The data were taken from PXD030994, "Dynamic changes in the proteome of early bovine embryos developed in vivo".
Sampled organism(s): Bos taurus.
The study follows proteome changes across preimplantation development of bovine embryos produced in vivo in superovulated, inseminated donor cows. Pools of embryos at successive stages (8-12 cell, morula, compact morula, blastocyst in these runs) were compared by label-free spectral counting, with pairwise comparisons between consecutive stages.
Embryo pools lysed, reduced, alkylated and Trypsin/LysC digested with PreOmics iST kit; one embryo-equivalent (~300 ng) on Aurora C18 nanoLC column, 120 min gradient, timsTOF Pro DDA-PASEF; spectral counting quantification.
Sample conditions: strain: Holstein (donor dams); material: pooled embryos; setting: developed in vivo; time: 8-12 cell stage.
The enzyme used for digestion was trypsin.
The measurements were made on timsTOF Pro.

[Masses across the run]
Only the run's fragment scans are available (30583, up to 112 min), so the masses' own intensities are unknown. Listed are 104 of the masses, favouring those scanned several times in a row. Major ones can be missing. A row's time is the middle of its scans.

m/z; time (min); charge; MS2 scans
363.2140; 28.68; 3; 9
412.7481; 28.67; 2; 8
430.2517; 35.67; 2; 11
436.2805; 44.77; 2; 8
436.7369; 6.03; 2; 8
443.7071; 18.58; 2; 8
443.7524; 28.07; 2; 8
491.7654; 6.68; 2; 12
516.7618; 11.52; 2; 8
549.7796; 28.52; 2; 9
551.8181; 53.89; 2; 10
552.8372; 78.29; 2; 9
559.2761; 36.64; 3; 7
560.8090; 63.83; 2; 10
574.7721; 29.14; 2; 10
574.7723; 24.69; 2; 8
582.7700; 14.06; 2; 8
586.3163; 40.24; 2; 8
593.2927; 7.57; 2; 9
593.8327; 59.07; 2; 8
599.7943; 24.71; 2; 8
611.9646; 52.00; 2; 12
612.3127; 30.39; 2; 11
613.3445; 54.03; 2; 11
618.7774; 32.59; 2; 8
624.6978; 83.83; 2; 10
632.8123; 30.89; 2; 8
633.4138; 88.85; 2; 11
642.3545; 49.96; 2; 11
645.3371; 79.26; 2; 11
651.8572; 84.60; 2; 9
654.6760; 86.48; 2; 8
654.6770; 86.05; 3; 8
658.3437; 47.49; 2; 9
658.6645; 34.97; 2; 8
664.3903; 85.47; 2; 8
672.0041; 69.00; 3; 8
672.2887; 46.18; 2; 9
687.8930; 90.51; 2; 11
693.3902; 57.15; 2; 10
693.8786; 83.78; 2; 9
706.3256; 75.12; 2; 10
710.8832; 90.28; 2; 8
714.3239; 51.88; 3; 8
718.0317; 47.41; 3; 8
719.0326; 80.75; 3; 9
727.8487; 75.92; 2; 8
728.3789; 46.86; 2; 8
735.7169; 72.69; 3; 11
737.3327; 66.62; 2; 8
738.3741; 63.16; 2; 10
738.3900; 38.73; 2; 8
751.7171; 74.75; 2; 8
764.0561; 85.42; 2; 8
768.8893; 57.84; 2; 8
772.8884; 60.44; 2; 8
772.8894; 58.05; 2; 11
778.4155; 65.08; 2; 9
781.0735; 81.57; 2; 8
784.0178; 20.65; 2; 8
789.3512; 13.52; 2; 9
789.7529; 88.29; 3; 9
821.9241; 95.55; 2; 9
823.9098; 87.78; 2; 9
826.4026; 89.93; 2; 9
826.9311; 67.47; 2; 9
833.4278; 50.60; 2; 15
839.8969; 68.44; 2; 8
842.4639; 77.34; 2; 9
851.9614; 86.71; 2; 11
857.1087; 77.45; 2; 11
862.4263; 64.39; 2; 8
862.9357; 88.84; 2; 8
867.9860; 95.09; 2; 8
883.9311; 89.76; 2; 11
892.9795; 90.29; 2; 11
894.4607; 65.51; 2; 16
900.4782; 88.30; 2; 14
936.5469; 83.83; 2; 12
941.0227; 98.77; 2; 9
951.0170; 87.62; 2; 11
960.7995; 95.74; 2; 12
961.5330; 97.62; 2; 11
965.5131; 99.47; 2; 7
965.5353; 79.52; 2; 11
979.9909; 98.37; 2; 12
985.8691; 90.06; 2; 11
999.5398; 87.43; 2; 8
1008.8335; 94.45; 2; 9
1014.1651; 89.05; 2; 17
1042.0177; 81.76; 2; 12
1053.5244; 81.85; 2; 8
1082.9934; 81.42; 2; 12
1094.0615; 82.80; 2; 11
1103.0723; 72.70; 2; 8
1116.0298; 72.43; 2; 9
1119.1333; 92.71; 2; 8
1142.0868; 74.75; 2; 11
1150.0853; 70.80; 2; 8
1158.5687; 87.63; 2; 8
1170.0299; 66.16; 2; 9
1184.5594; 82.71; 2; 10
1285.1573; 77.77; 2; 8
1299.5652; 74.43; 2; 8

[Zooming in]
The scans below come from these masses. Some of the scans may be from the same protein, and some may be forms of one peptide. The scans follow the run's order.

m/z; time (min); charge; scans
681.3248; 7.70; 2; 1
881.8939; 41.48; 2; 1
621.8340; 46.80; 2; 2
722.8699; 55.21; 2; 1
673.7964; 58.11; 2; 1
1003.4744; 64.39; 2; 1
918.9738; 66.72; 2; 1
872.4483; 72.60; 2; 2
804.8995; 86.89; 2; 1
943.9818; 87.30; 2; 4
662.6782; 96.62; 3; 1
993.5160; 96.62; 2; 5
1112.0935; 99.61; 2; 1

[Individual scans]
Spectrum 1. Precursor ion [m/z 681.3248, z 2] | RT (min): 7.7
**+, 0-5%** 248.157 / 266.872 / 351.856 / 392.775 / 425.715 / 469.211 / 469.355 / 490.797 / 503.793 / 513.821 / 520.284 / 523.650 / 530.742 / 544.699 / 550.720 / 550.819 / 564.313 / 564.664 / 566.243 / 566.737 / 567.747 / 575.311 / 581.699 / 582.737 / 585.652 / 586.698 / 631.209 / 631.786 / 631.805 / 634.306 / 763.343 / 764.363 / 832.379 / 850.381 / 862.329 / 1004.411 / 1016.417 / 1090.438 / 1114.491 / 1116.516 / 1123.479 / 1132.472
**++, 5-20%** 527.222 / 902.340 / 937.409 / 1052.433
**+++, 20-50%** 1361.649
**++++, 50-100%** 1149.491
Peak labels: y2 +TK 248.16, y5 +DRD 634.31, y6 +E 763.34, y7 +S 850.38, y8 +S 937.41, y8++ 469.21, y9 +D 1052.43, y10 +P 1149.49, y11++ +L 631.79, b10 1114.49, y7-H2O 832.38, y10-NH3 1132.47, y10-H2O++ 566.24, y10-NH3++ 566.74, PDSSED internal 631.21
Peptide call: VLPDSSEDRDTK, probability 99%
Source protein: Striatin (STRN, A0A3Q1MGW7)

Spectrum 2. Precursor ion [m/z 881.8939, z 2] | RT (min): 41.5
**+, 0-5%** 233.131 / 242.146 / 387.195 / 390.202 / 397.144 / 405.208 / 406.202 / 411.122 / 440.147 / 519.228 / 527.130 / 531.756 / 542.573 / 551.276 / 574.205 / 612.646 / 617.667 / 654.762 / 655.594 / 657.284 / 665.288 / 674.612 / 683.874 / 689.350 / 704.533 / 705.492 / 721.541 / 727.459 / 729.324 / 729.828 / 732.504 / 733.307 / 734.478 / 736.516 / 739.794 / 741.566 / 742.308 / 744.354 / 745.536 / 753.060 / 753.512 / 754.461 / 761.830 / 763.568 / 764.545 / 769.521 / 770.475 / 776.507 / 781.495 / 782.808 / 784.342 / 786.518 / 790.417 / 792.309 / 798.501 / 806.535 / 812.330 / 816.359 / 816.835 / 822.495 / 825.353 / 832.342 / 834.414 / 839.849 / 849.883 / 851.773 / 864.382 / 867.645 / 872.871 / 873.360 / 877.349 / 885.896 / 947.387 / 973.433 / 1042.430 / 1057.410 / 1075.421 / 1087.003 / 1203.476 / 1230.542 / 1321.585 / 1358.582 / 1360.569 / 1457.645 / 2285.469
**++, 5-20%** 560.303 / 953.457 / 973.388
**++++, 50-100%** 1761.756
Peak labels: y3 +SQR 390.20, y5 +GI 560.30, y6 +E 689.35, y8 +YT 953.46, y11 +EM[Oxidation]E 1358.58, y13++ +QY 825.35, b2 +IQ 242.15, b3 +Y 405.21, b7 973.39, b9 +TE 1203.48, y12-CH4SO 1457.65, y13-NH3++ 816.84, b3-H2O 387.20, b6-H2O 792.31, b8-NH3 1057.41
Peptide call: IQYEM[Oxidation]EYTEGISQR, probability 90%
Source protein: Mitochondrial fission factor (MFF, Q3ZCD8)

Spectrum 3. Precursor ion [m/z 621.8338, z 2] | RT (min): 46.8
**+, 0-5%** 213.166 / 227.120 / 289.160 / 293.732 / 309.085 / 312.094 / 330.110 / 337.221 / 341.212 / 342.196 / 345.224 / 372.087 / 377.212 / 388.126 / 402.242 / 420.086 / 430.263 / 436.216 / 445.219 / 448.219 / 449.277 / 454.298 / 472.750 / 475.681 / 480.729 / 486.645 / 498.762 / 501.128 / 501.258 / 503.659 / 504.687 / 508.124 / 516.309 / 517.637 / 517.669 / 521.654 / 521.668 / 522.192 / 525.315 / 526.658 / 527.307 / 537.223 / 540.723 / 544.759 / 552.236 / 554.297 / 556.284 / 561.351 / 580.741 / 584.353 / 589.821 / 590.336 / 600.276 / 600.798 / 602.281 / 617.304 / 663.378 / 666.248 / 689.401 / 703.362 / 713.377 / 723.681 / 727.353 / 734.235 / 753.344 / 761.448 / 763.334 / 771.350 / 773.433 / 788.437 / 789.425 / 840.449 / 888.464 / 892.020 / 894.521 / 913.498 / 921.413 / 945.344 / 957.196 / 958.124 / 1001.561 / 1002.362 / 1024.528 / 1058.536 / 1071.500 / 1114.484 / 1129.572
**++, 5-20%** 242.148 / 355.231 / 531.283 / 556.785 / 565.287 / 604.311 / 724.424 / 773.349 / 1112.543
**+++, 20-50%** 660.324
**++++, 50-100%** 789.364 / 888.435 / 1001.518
Peak labels: y2 +NR 289.16, y3 +L 402.24, y4 +E 531.28, y5 +E 660.32, y6 +E 789.36, y7 +V 888.44, y8 +L 1001.52, y8++ 501.26, y9 +Q 1129.57, y9++ 565.29, b2 +IQ 242.15, b3 +L 355.23, b4 +V 454.30, y6-H2O 771.35, y9-NH3 1112.54, y9-H2O++ 556.28, y9-NH3++ 556.79, b3-H2O 337.22, QLV internal 341.21, LVE internal 342.20
Peptide call: IQLVEEELNR, probability 99%
Source protein: a variant or close relative of Isoform 2 of Tropomyosin alpha-3 chain (TPM3, Q5KR47-2)

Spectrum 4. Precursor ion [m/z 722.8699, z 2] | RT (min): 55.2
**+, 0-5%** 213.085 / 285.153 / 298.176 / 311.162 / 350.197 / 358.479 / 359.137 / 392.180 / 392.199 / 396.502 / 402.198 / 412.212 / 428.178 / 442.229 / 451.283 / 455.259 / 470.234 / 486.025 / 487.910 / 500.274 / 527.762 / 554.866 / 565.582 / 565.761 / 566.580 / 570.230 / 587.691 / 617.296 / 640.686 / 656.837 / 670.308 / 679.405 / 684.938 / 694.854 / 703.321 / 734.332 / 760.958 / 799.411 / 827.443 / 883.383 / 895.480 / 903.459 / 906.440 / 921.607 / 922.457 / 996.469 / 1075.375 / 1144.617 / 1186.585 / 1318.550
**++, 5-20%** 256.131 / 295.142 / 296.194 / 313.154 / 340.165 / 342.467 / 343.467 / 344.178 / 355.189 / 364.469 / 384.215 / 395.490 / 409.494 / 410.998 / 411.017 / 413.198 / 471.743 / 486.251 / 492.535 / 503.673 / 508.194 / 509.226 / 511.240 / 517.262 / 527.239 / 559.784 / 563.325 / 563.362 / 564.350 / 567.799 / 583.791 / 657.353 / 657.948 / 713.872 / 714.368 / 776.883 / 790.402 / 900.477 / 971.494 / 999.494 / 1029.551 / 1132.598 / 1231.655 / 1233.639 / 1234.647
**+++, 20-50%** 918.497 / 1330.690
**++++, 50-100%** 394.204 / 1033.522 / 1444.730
Peak labels: y4 563.36, y7 +PEE 918.50, y8 +D 1033.52, y8++ 517.26, y9 +V 1132.60, y10 +T 1233.64, y11 +P 1330.69, b4 313.15, b5 +V 412.21, b6 +D 527.24, y7-H2O 900.48, y11-H2O++ 656.84, b4-H2O 295.14, b5-H2O 394.20, b6-H2O 509.23, a4 285.15, prec-H2O++ 713.87, prec-NH3++ 714.37, prec 1444.73, PTV internal 298.18, PTVD internal 413.20
Peptide call: GGPTVDPEELFRK, probability 99%
Source protein: DnaJ homolog subfamily A member 3, mitochondrial (DNAJA3, A0AAA9U0R9)

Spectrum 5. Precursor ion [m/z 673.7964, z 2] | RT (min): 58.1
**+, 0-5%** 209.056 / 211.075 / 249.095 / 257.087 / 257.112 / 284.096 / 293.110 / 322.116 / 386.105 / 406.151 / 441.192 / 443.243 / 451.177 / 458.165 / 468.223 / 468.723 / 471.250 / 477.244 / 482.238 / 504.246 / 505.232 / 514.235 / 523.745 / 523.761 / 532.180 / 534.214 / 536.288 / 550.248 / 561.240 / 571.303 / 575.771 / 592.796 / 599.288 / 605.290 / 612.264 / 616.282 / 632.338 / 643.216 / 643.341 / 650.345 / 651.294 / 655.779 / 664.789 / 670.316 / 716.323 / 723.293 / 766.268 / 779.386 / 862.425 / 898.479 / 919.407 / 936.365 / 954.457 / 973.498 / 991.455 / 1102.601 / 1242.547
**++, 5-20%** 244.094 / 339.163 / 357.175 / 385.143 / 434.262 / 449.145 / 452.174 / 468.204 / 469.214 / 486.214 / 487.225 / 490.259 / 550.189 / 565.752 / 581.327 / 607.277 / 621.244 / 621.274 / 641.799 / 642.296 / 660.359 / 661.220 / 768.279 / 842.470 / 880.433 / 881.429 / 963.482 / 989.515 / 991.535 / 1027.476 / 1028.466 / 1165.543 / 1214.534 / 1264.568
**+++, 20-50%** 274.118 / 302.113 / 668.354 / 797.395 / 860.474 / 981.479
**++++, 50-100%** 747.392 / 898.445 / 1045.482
Peak labels: y4 434.26, y5 +F 581.33, y6 +S 668.35, y7 +E 797.40, y8 +T 898.45, y9 +M[Oxidation] 1045.48, y10++ +W 616.28, b2 +DW 302.11, b3 +M[Oxidation] 449.15, b4 +T 550.19, b6 +ES 766.27, y6-H2O 650.35, y7-H2O 779.39, y8-H2O 880.43, y8-NH3 881.43, y9-CH4SO 981.48, y9-H2O 1027.48, y9-NH3 1028.47, y9-H2O++ 514.24, y10-NH3 1214.53, y10-H2O++ 607.28, b2-H2O 284.10, b4-H2O 532.18, b5-H2O 661.22, b8-CH4SO 936.37, a2 274.12, prec-CH4SO++ 641.80, prec-H2O++ 664.79, ESFS internal 451.18
Peptide call: DWM[Oxidation]TESFSSLK, probability 99%
Source protein: Apolipoprotein C-III (APOC3, P19035)

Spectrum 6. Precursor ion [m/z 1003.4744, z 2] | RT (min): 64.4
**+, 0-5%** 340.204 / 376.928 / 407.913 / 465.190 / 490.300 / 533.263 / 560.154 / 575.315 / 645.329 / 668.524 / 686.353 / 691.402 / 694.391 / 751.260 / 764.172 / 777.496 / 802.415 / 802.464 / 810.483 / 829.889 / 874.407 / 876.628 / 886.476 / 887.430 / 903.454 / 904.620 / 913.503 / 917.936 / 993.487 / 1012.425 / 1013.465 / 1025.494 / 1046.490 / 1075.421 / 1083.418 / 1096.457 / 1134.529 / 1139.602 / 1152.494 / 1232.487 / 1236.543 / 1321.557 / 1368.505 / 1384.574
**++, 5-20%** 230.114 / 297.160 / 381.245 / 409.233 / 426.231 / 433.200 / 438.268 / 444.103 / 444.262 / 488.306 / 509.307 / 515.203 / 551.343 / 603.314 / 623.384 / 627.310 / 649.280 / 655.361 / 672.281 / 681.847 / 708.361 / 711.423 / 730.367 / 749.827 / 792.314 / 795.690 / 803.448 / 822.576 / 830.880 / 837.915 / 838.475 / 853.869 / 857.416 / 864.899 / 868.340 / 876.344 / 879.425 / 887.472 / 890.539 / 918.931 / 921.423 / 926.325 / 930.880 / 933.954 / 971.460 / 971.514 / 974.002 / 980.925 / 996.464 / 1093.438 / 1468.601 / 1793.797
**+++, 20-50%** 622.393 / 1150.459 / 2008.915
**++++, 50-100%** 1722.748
Peak labels: y3 +EER 433.20, y5 +SE 649.28, y9 1093.44, y10 +G 1150.46, y12 +SF 1384.57, y15 +PQI 1722.75, y16 +A 1793.80, b4 381.25, b5 +Q 509.31, b6 +I 622.39, b9 +SFG 913.50, b11 +PE 1139.60, y9-H2O 1075.42, b7-H2O 691.40, b8-H2O 838.48, PQIS internal 426.23
Peptide call: VLAPQISFGPEM[Oxidation]ASEEER, probability 99%
Source protein: Ribosyldihydronicotinamide dehydrogenase [quinone] (NQO2, Q3SZT2)

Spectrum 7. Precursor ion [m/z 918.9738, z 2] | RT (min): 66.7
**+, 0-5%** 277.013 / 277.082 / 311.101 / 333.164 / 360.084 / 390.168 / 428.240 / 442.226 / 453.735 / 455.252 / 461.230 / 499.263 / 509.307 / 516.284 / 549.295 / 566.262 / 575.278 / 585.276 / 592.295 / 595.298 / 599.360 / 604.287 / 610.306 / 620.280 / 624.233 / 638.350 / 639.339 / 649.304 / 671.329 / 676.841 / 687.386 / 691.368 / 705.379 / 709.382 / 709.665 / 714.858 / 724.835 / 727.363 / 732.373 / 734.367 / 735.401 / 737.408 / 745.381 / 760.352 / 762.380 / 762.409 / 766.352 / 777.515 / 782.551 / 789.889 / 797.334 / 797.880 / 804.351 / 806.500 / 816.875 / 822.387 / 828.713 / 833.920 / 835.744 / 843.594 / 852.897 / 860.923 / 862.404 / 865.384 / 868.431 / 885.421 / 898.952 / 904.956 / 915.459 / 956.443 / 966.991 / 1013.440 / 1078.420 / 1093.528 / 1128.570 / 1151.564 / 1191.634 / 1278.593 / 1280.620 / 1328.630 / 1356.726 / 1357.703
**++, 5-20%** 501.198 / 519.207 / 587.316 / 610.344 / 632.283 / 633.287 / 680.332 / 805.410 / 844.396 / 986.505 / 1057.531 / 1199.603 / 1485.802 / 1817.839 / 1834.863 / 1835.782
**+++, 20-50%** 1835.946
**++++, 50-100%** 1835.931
Peak labels: y6 516.28, y7 +A 587.32, y11 915.46, y12 +A 986.51, y13 +A 1057.53, y14 +A 1128.57, y15 +A 1199.60, y16 +E 1328.63, y19++ +PLA 805.41, y20++ +G 833.92, b6 509.31, b7 +E 638.35, b8 +A 709.38, b14 1151.56, y6-NH3 499.26, b8-H2O 691.37, b9-H2O 762.41
Peptide call: GLGPLAEAAAAGDGVAAAGAAR, probability 90%
Source protein: Striatin (STRN, A0A3Q1MGW7)

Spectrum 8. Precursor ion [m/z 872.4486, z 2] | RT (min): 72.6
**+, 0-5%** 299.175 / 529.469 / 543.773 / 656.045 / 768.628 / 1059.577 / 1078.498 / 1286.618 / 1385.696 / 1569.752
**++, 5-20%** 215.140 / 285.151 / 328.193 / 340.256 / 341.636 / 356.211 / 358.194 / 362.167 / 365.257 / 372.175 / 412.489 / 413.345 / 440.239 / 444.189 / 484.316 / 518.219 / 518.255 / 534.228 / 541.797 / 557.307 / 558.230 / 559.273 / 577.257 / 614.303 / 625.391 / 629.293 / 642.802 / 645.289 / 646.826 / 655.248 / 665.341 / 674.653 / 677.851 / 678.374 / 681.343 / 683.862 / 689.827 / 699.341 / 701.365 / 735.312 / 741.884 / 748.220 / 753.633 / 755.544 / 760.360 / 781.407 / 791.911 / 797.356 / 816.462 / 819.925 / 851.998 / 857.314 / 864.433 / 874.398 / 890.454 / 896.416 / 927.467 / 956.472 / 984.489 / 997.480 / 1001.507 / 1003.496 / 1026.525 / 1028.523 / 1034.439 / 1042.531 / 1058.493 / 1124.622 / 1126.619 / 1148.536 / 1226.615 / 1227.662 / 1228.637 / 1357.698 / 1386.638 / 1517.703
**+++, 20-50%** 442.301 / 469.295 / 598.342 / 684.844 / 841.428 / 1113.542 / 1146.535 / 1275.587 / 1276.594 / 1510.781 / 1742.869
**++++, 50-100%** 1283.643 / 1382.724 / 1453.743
Peak labels: y5 362.17, y7 +GV 518.26, y13 1146.54, y14 +E 1275.59, y16 +LE 1517.70, b3 +LLL 340.26, b4 +E 469.30, b5 +E 598.34, b9 1026.53, b10 +S 1113.54, b11 +L 1226.62, b12 +G 1283.64, b13 +V 1382.72, b14 +A 1453.74, b15 +G 1510.78, b17++ +AG 819.93, y11-H2O 984.49, y14-H2O++ 629.29, y15-H2O 1386.64, LEE internal 372.18, y14 M+1 1276.59
Peptide call: LLLEEGSFHSLGVAGAGS, probability 99%
Source protein: Hedgehog protein (IHH, F6QA78)

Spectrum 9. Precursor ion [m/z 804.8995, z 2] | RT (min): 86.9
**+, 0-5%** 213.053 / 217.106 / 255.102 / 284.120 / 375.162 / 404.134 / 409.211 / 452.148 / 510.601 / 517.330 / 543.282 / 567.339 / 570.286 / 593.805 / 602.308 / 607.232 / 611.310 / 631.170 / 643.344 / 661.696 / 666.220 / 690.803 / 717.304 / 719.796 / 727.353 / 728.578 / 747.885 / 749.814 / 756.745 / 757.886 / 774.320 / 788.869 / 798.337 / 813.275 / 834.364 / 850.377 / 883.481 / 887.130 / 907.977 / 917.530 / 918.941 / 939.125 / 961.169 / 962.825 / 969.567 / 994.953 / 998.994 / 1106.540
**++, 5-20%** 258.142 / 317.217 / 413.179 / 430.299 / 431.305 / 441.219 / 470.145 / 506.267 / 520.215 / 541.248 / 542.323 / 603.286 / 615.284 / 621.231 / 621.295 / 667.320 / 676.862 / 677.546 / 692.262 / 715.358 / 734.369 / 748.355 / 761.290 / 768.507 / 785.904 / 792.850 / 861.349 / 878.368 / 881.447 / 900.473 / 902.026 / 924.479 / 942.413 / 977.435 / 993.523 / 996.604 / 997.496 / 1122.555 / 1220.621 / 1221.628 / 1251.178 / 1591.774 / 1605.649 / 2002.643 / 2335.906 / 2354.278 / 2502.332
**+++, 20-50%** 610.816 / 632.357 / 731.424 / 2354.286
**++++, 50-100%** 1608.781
Peak labels: y3 +AYR 409.21, y4 +P 506.27, y5 +D 621.30, y6 +L 734.37, y7 +F 881.45, y7++ 441.22, y10 +PEL 1220.62, y10++ 610.82, b3 +GIS 258.14, b6 +MPE 615.28, y5-H2O 603.29, y9-NH3 1106.54, y10-NH3++ 602.31, y11-H2O++ 667.32
Peptide call: GISMPELFLDPAYR, probability 90%
Source protein: Carnitine O-palmitoyltransferase 2, mitochondrial (CPT2, Q2KJB7)

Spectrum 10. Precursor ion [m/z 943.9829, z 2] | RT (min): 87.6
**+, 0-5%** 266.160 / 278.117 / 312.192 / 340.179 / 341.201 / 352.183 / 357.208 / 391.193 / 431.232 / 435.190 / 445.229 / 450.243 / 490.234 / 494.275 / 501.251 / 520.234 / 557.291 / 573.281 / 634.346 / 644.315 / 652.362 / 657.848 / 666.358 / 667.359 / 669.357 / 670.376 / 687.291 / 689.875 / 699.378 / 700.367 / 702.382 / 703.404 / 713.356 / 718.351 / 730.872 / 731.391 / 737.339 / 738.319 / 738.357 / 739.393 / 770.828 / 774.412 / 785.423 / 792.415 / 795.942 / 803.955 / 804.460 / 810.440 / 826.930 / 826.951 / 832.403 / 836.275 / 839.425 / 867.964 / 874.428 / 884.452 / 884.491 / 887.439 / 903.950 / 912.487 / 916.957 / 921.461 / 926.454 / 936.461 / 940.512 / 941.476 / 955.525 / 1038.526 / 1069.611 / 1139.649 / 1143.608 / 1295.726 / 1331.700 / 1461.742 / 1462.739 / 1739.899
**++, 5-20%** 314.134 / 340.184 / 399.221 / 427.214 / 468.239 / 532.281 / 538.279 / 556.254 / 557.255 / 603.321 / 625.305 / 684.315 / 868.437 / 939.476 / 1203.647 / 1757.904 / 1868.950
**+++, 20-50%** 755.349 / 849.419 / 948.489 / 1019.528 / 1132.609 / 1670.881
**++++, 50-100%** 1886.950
Peak labels: y3 +FHK 431.23, y4 +T 532.28, y5 +A 603.32, y6 +V 702.38, y7 +M[Oxidation] 849.42, y8 +V 948.49, y9 +A 1019.53, y10 +L 1132.61, y11 +A 1203.65, y12 +Q 1331.70, y12++ 666.36, y13++ +E 730.87, y15 +PL 1670.88, y16 +S 1757.90, b3 +[Acetyl]-SSP 314.13, b4 +L 427.21, b5 +E 556.25, b6 +Q 684.32, b7 +A 755.35, b8 +L 868.44, b9 +A 939.48, b10 +V 1038.53, y2-H2O 266.16, y7-CH4SO 785.42, y7-NH3 832.40, y8-CH4SO 884.49, y9-CH4SO 955.53, y9-H2O++ 501.25, y11-CH4SO 1139.65, y12-NH3++ 657.85, y15-H2O++ 826.95, y16-H2O 1739.90, b7-H2O 737.34, b7-NH3 738.32, b9-H2O 921.46, a4 399.22, prec 1886.95, PLE internal 340.18, PLEQ internal 468.24, PLEQAL internal 652.36
Peptide call: [Acetyl]-SSPLEQALAVM[Oxidation]VATFHK, probability 99%
Source protein: Protein S100-A2 (S100A2, P10462)

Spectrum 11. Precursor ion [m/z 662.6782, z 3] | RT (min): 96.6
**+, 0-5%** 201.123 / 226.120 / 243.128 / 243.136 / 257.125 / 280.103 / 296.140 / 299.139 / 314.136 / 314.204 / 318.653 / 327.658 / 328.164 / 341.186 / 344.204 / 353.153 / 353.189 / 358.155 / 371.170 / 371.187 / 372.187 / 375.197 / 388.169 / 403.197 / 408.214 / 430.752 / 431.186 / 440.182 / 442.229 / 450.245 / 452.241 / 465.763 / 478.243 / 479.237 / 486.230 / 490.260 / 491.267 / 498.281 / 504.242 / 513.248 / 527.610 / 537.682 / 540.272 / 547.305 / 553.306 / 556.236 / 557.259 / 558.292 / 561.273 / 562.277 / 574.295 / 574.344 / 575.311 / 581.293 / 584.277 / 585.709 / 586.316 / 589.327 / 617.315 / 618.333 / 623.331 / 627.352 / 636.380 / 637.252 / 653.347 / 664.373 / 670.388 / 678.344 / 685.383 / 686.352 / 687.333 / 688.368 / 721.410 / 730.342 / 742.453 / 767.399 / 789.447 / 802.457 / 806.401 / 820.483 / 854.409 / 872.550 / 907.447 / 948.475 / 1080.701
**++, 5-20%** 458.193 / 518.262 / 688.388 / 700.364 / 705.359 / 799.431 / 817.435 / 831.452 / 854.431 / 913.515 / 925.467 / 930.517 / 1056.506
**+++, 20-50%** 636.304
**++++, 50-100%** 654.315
Peak labels: y4 371.17, y5 +S 458.19, y6 +V 557.26, y7 +P 654.32, y7++ 327.66, y8 +I 767.40, y9 +S 854.43, y10 +A 925.47, y11 +M 1056.51, b2 +LE 243.14, b3 +Q 371.19, b4 +F 518.26, b5 +V 617.32, b7 +SL 817.44, b8 +L 930.52, y3-H2O 296.14, y4-H2O 353.15, y5-H2O 440.18, y7-H2O 636.30, y7-H2O++ 318.65, y8-H2O++ 375.20, y10-H2O 907.45, b3-H2O 353.19, b6-H2O 686.35, b6-NH3 687.33, b7-H2O 799.43, b8-NH3 913.52, a4 490.26, a5 589.33, a7 789.45, SL internal 201.12, SLL internal 314.20, LMAS internal 403.20, EQFV internal 504.24
Peptide call: LEQFVSLLMASIPVSGHTG, probability 99%
Source protein: Purine nucleoside phosphorylase (PNP, P55859)

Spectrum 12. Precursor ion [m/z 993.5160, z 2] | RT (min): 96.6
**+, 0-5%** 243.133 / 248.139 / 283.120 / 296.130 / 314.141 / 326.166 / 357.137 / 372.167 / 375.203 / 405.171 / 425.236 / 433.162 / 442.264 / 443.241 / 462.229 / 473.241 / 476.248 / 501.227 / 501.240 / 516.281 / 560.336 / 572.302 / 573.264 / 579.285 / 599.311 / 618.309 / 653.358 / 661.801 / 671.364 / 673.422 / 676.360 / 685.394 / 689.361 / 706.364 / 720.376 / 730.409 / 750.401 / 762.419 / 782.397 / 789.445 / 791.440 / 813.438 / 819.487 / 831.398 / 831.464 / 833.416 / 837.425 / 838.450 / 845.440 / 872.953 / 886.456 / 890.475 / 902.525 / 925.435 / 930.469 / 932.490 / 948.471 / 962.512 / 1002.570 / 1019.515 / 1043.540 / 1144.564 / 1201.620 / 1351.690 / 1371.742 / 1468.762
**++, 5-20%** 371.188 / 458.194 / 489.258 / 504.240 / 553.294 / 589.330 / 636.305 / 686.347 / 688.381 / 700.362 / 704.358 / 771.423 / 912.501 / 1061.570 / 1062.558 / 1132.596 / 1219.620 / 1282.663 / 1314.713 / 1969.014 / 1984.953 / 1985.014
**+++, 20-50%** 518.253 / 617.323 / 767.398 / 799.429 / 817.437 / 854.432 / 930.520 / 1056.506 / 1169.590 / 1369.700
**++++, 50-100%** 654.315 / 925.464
Same neutral mass as scan 11, in a different charge state and at about the same time. The peaks in common include scan 11's b7, b8, y5, y7, y8, y9, y10 and y11.
Peak labels: y3 +HTG 314.14, y5 +SG 458.19, y7 +PV 654.32, y8 +I 767.40, y9 +S 854.43, y10 +A 925.46, y11 +M 1056.51, y12 +L 1169.59, y13 +L 1282.66, y14 +S 1369.70, y15 +V 1468.76, b2 +LE 243.13, b3 +Q 371.19, b4 +F 518.25, b5 +V 617.32, b6 +S 704.36, b7 +L 817.44, b8 +L 930.52, b9 +M 1061.57, b10 +A 1132.60, b11 +S 1219.62, y3-H2O 296.13, y7-H2O 636.31, y14-H2O 1351.69, y14-H2O++ 676.36, b4-NH3 501.23, b5-H2O 599.31, b6-H2O 686.35, b7-H2O 799.43, b8-H2O 912.50, b9-H2O 1043.54, b11-H2O 1201.62, b12-H2O 1314.71, a5 589.33, a7 789.45, a8 902.53, EQF internal 405.17, QFVS internal 462.23, EQFV internal 504.24, PVSGHT internal 579.29
Peptide call: LEQFVSLLMASIPVSGHTG, probability 99%
Source protein: Purine nucleoside phosphorylase (PNP, P55859)

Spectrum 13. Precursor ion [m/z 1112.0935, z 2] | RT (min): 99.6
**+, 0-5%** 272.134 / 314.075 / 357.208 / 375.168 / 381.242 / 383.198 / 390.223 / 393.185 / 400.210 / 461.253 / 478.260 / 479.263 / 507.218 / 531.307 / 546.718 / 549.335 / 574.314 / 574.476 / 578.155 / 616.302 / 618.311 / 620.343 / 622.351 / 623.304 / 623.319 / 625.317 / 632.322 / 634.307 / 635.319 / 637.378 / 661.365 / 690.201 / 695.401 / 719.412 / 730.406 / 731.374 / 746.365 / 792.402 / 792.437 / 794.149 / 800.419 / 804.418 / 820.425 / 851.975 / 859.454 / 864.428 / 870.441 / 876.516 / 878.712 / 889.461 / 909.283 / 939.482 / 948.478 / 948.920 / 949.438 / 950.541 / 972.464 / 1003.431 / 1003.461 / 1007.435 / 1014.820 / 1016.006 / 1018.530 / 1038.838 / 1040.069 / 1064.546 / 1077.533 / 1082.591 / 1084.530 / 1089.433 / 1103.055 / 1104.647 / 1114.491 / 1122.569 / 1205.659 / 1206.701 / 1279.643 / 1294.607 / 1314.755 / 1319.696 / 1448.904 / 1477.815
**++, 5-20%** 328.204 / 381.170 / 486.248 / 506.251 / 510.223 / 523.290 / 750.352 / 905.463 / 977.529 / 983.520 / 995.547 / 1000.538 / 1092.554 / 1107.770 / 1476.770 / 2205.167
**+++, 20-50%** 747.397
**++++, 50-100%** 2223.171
Peak labels: y3 +SM[Oxidation]K 381.17, y4 +E 510.22, y5 +I 623.30, y7 +LQ 864.43, y8 +L 977.53, y9 +D 1092.55, y10 +L 1205.66, y13 +GTL 1476.77, y15++ +QL 859.45, b5 506.25, b6 +Q 634.31, b7 +L 747.40, b8 +G 804.42, b9 +T 905.46, b10 +L 1018.53, b4-H2O 375.17, b6-H2O 616.30, b10-H2O 1000.54, a5 478.26, prec 2223.17
Peptide call: FSSALQLGTLLDLLQIESM[Oxidation]K, probability 99%
Source protein: VPS37C subunit of ESCRT-I (VPS37C, A0AAA9SNZ0)

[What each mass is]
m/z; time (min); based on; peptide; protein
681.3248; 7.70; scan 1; VLPDSSEDRDTK; STRN
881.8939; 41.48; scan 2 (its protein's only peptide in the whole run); IQYEM[Oxidation]EYTEGISQR; MFF (rests on one peptide)
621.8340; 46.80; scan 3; IQLVEEELNR; a variant or close relative of TPM3
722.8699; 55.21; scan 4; GGPTVDPEELFRK; DNAJA3
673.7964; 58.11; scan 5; DWM[Oxidation]TESFSSLK; APOC3
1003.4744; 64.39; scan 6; VLAPQISFGPEM[Oxidation]ASEEER; NQO2
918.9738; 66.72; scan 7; GLGPLAEAAAAGDGVAAAGAAR; STRN
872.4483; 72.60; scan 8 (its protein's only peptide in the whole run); LLLEEGSFHSLGVAGAGS; IHH (rests on one peptide)
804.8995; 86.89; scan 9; GISMPELFLDPAYR; CPT2
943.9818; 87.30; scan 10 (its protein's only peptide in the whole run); [Acetyl]-SSPLEQALAVM[Oxidation]VATFHK; S100A2 (rests on one peptide)
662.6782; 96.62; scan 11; LEQFVSLLMASIPVSGHTG; PNP
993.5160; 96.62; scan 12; LEQFVSLLMASIPVSGHTG; PNP
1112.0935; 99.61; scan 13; FSSALQLGTLLDLLQIESM[Oxidation]K; VPS37C

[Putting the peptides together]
- Scans 1 and 7: 2 peptides of Striatin (STRN, A0A3Q1MGW7). These scans cover residues 23-44 and 271-282 of its 809 residues.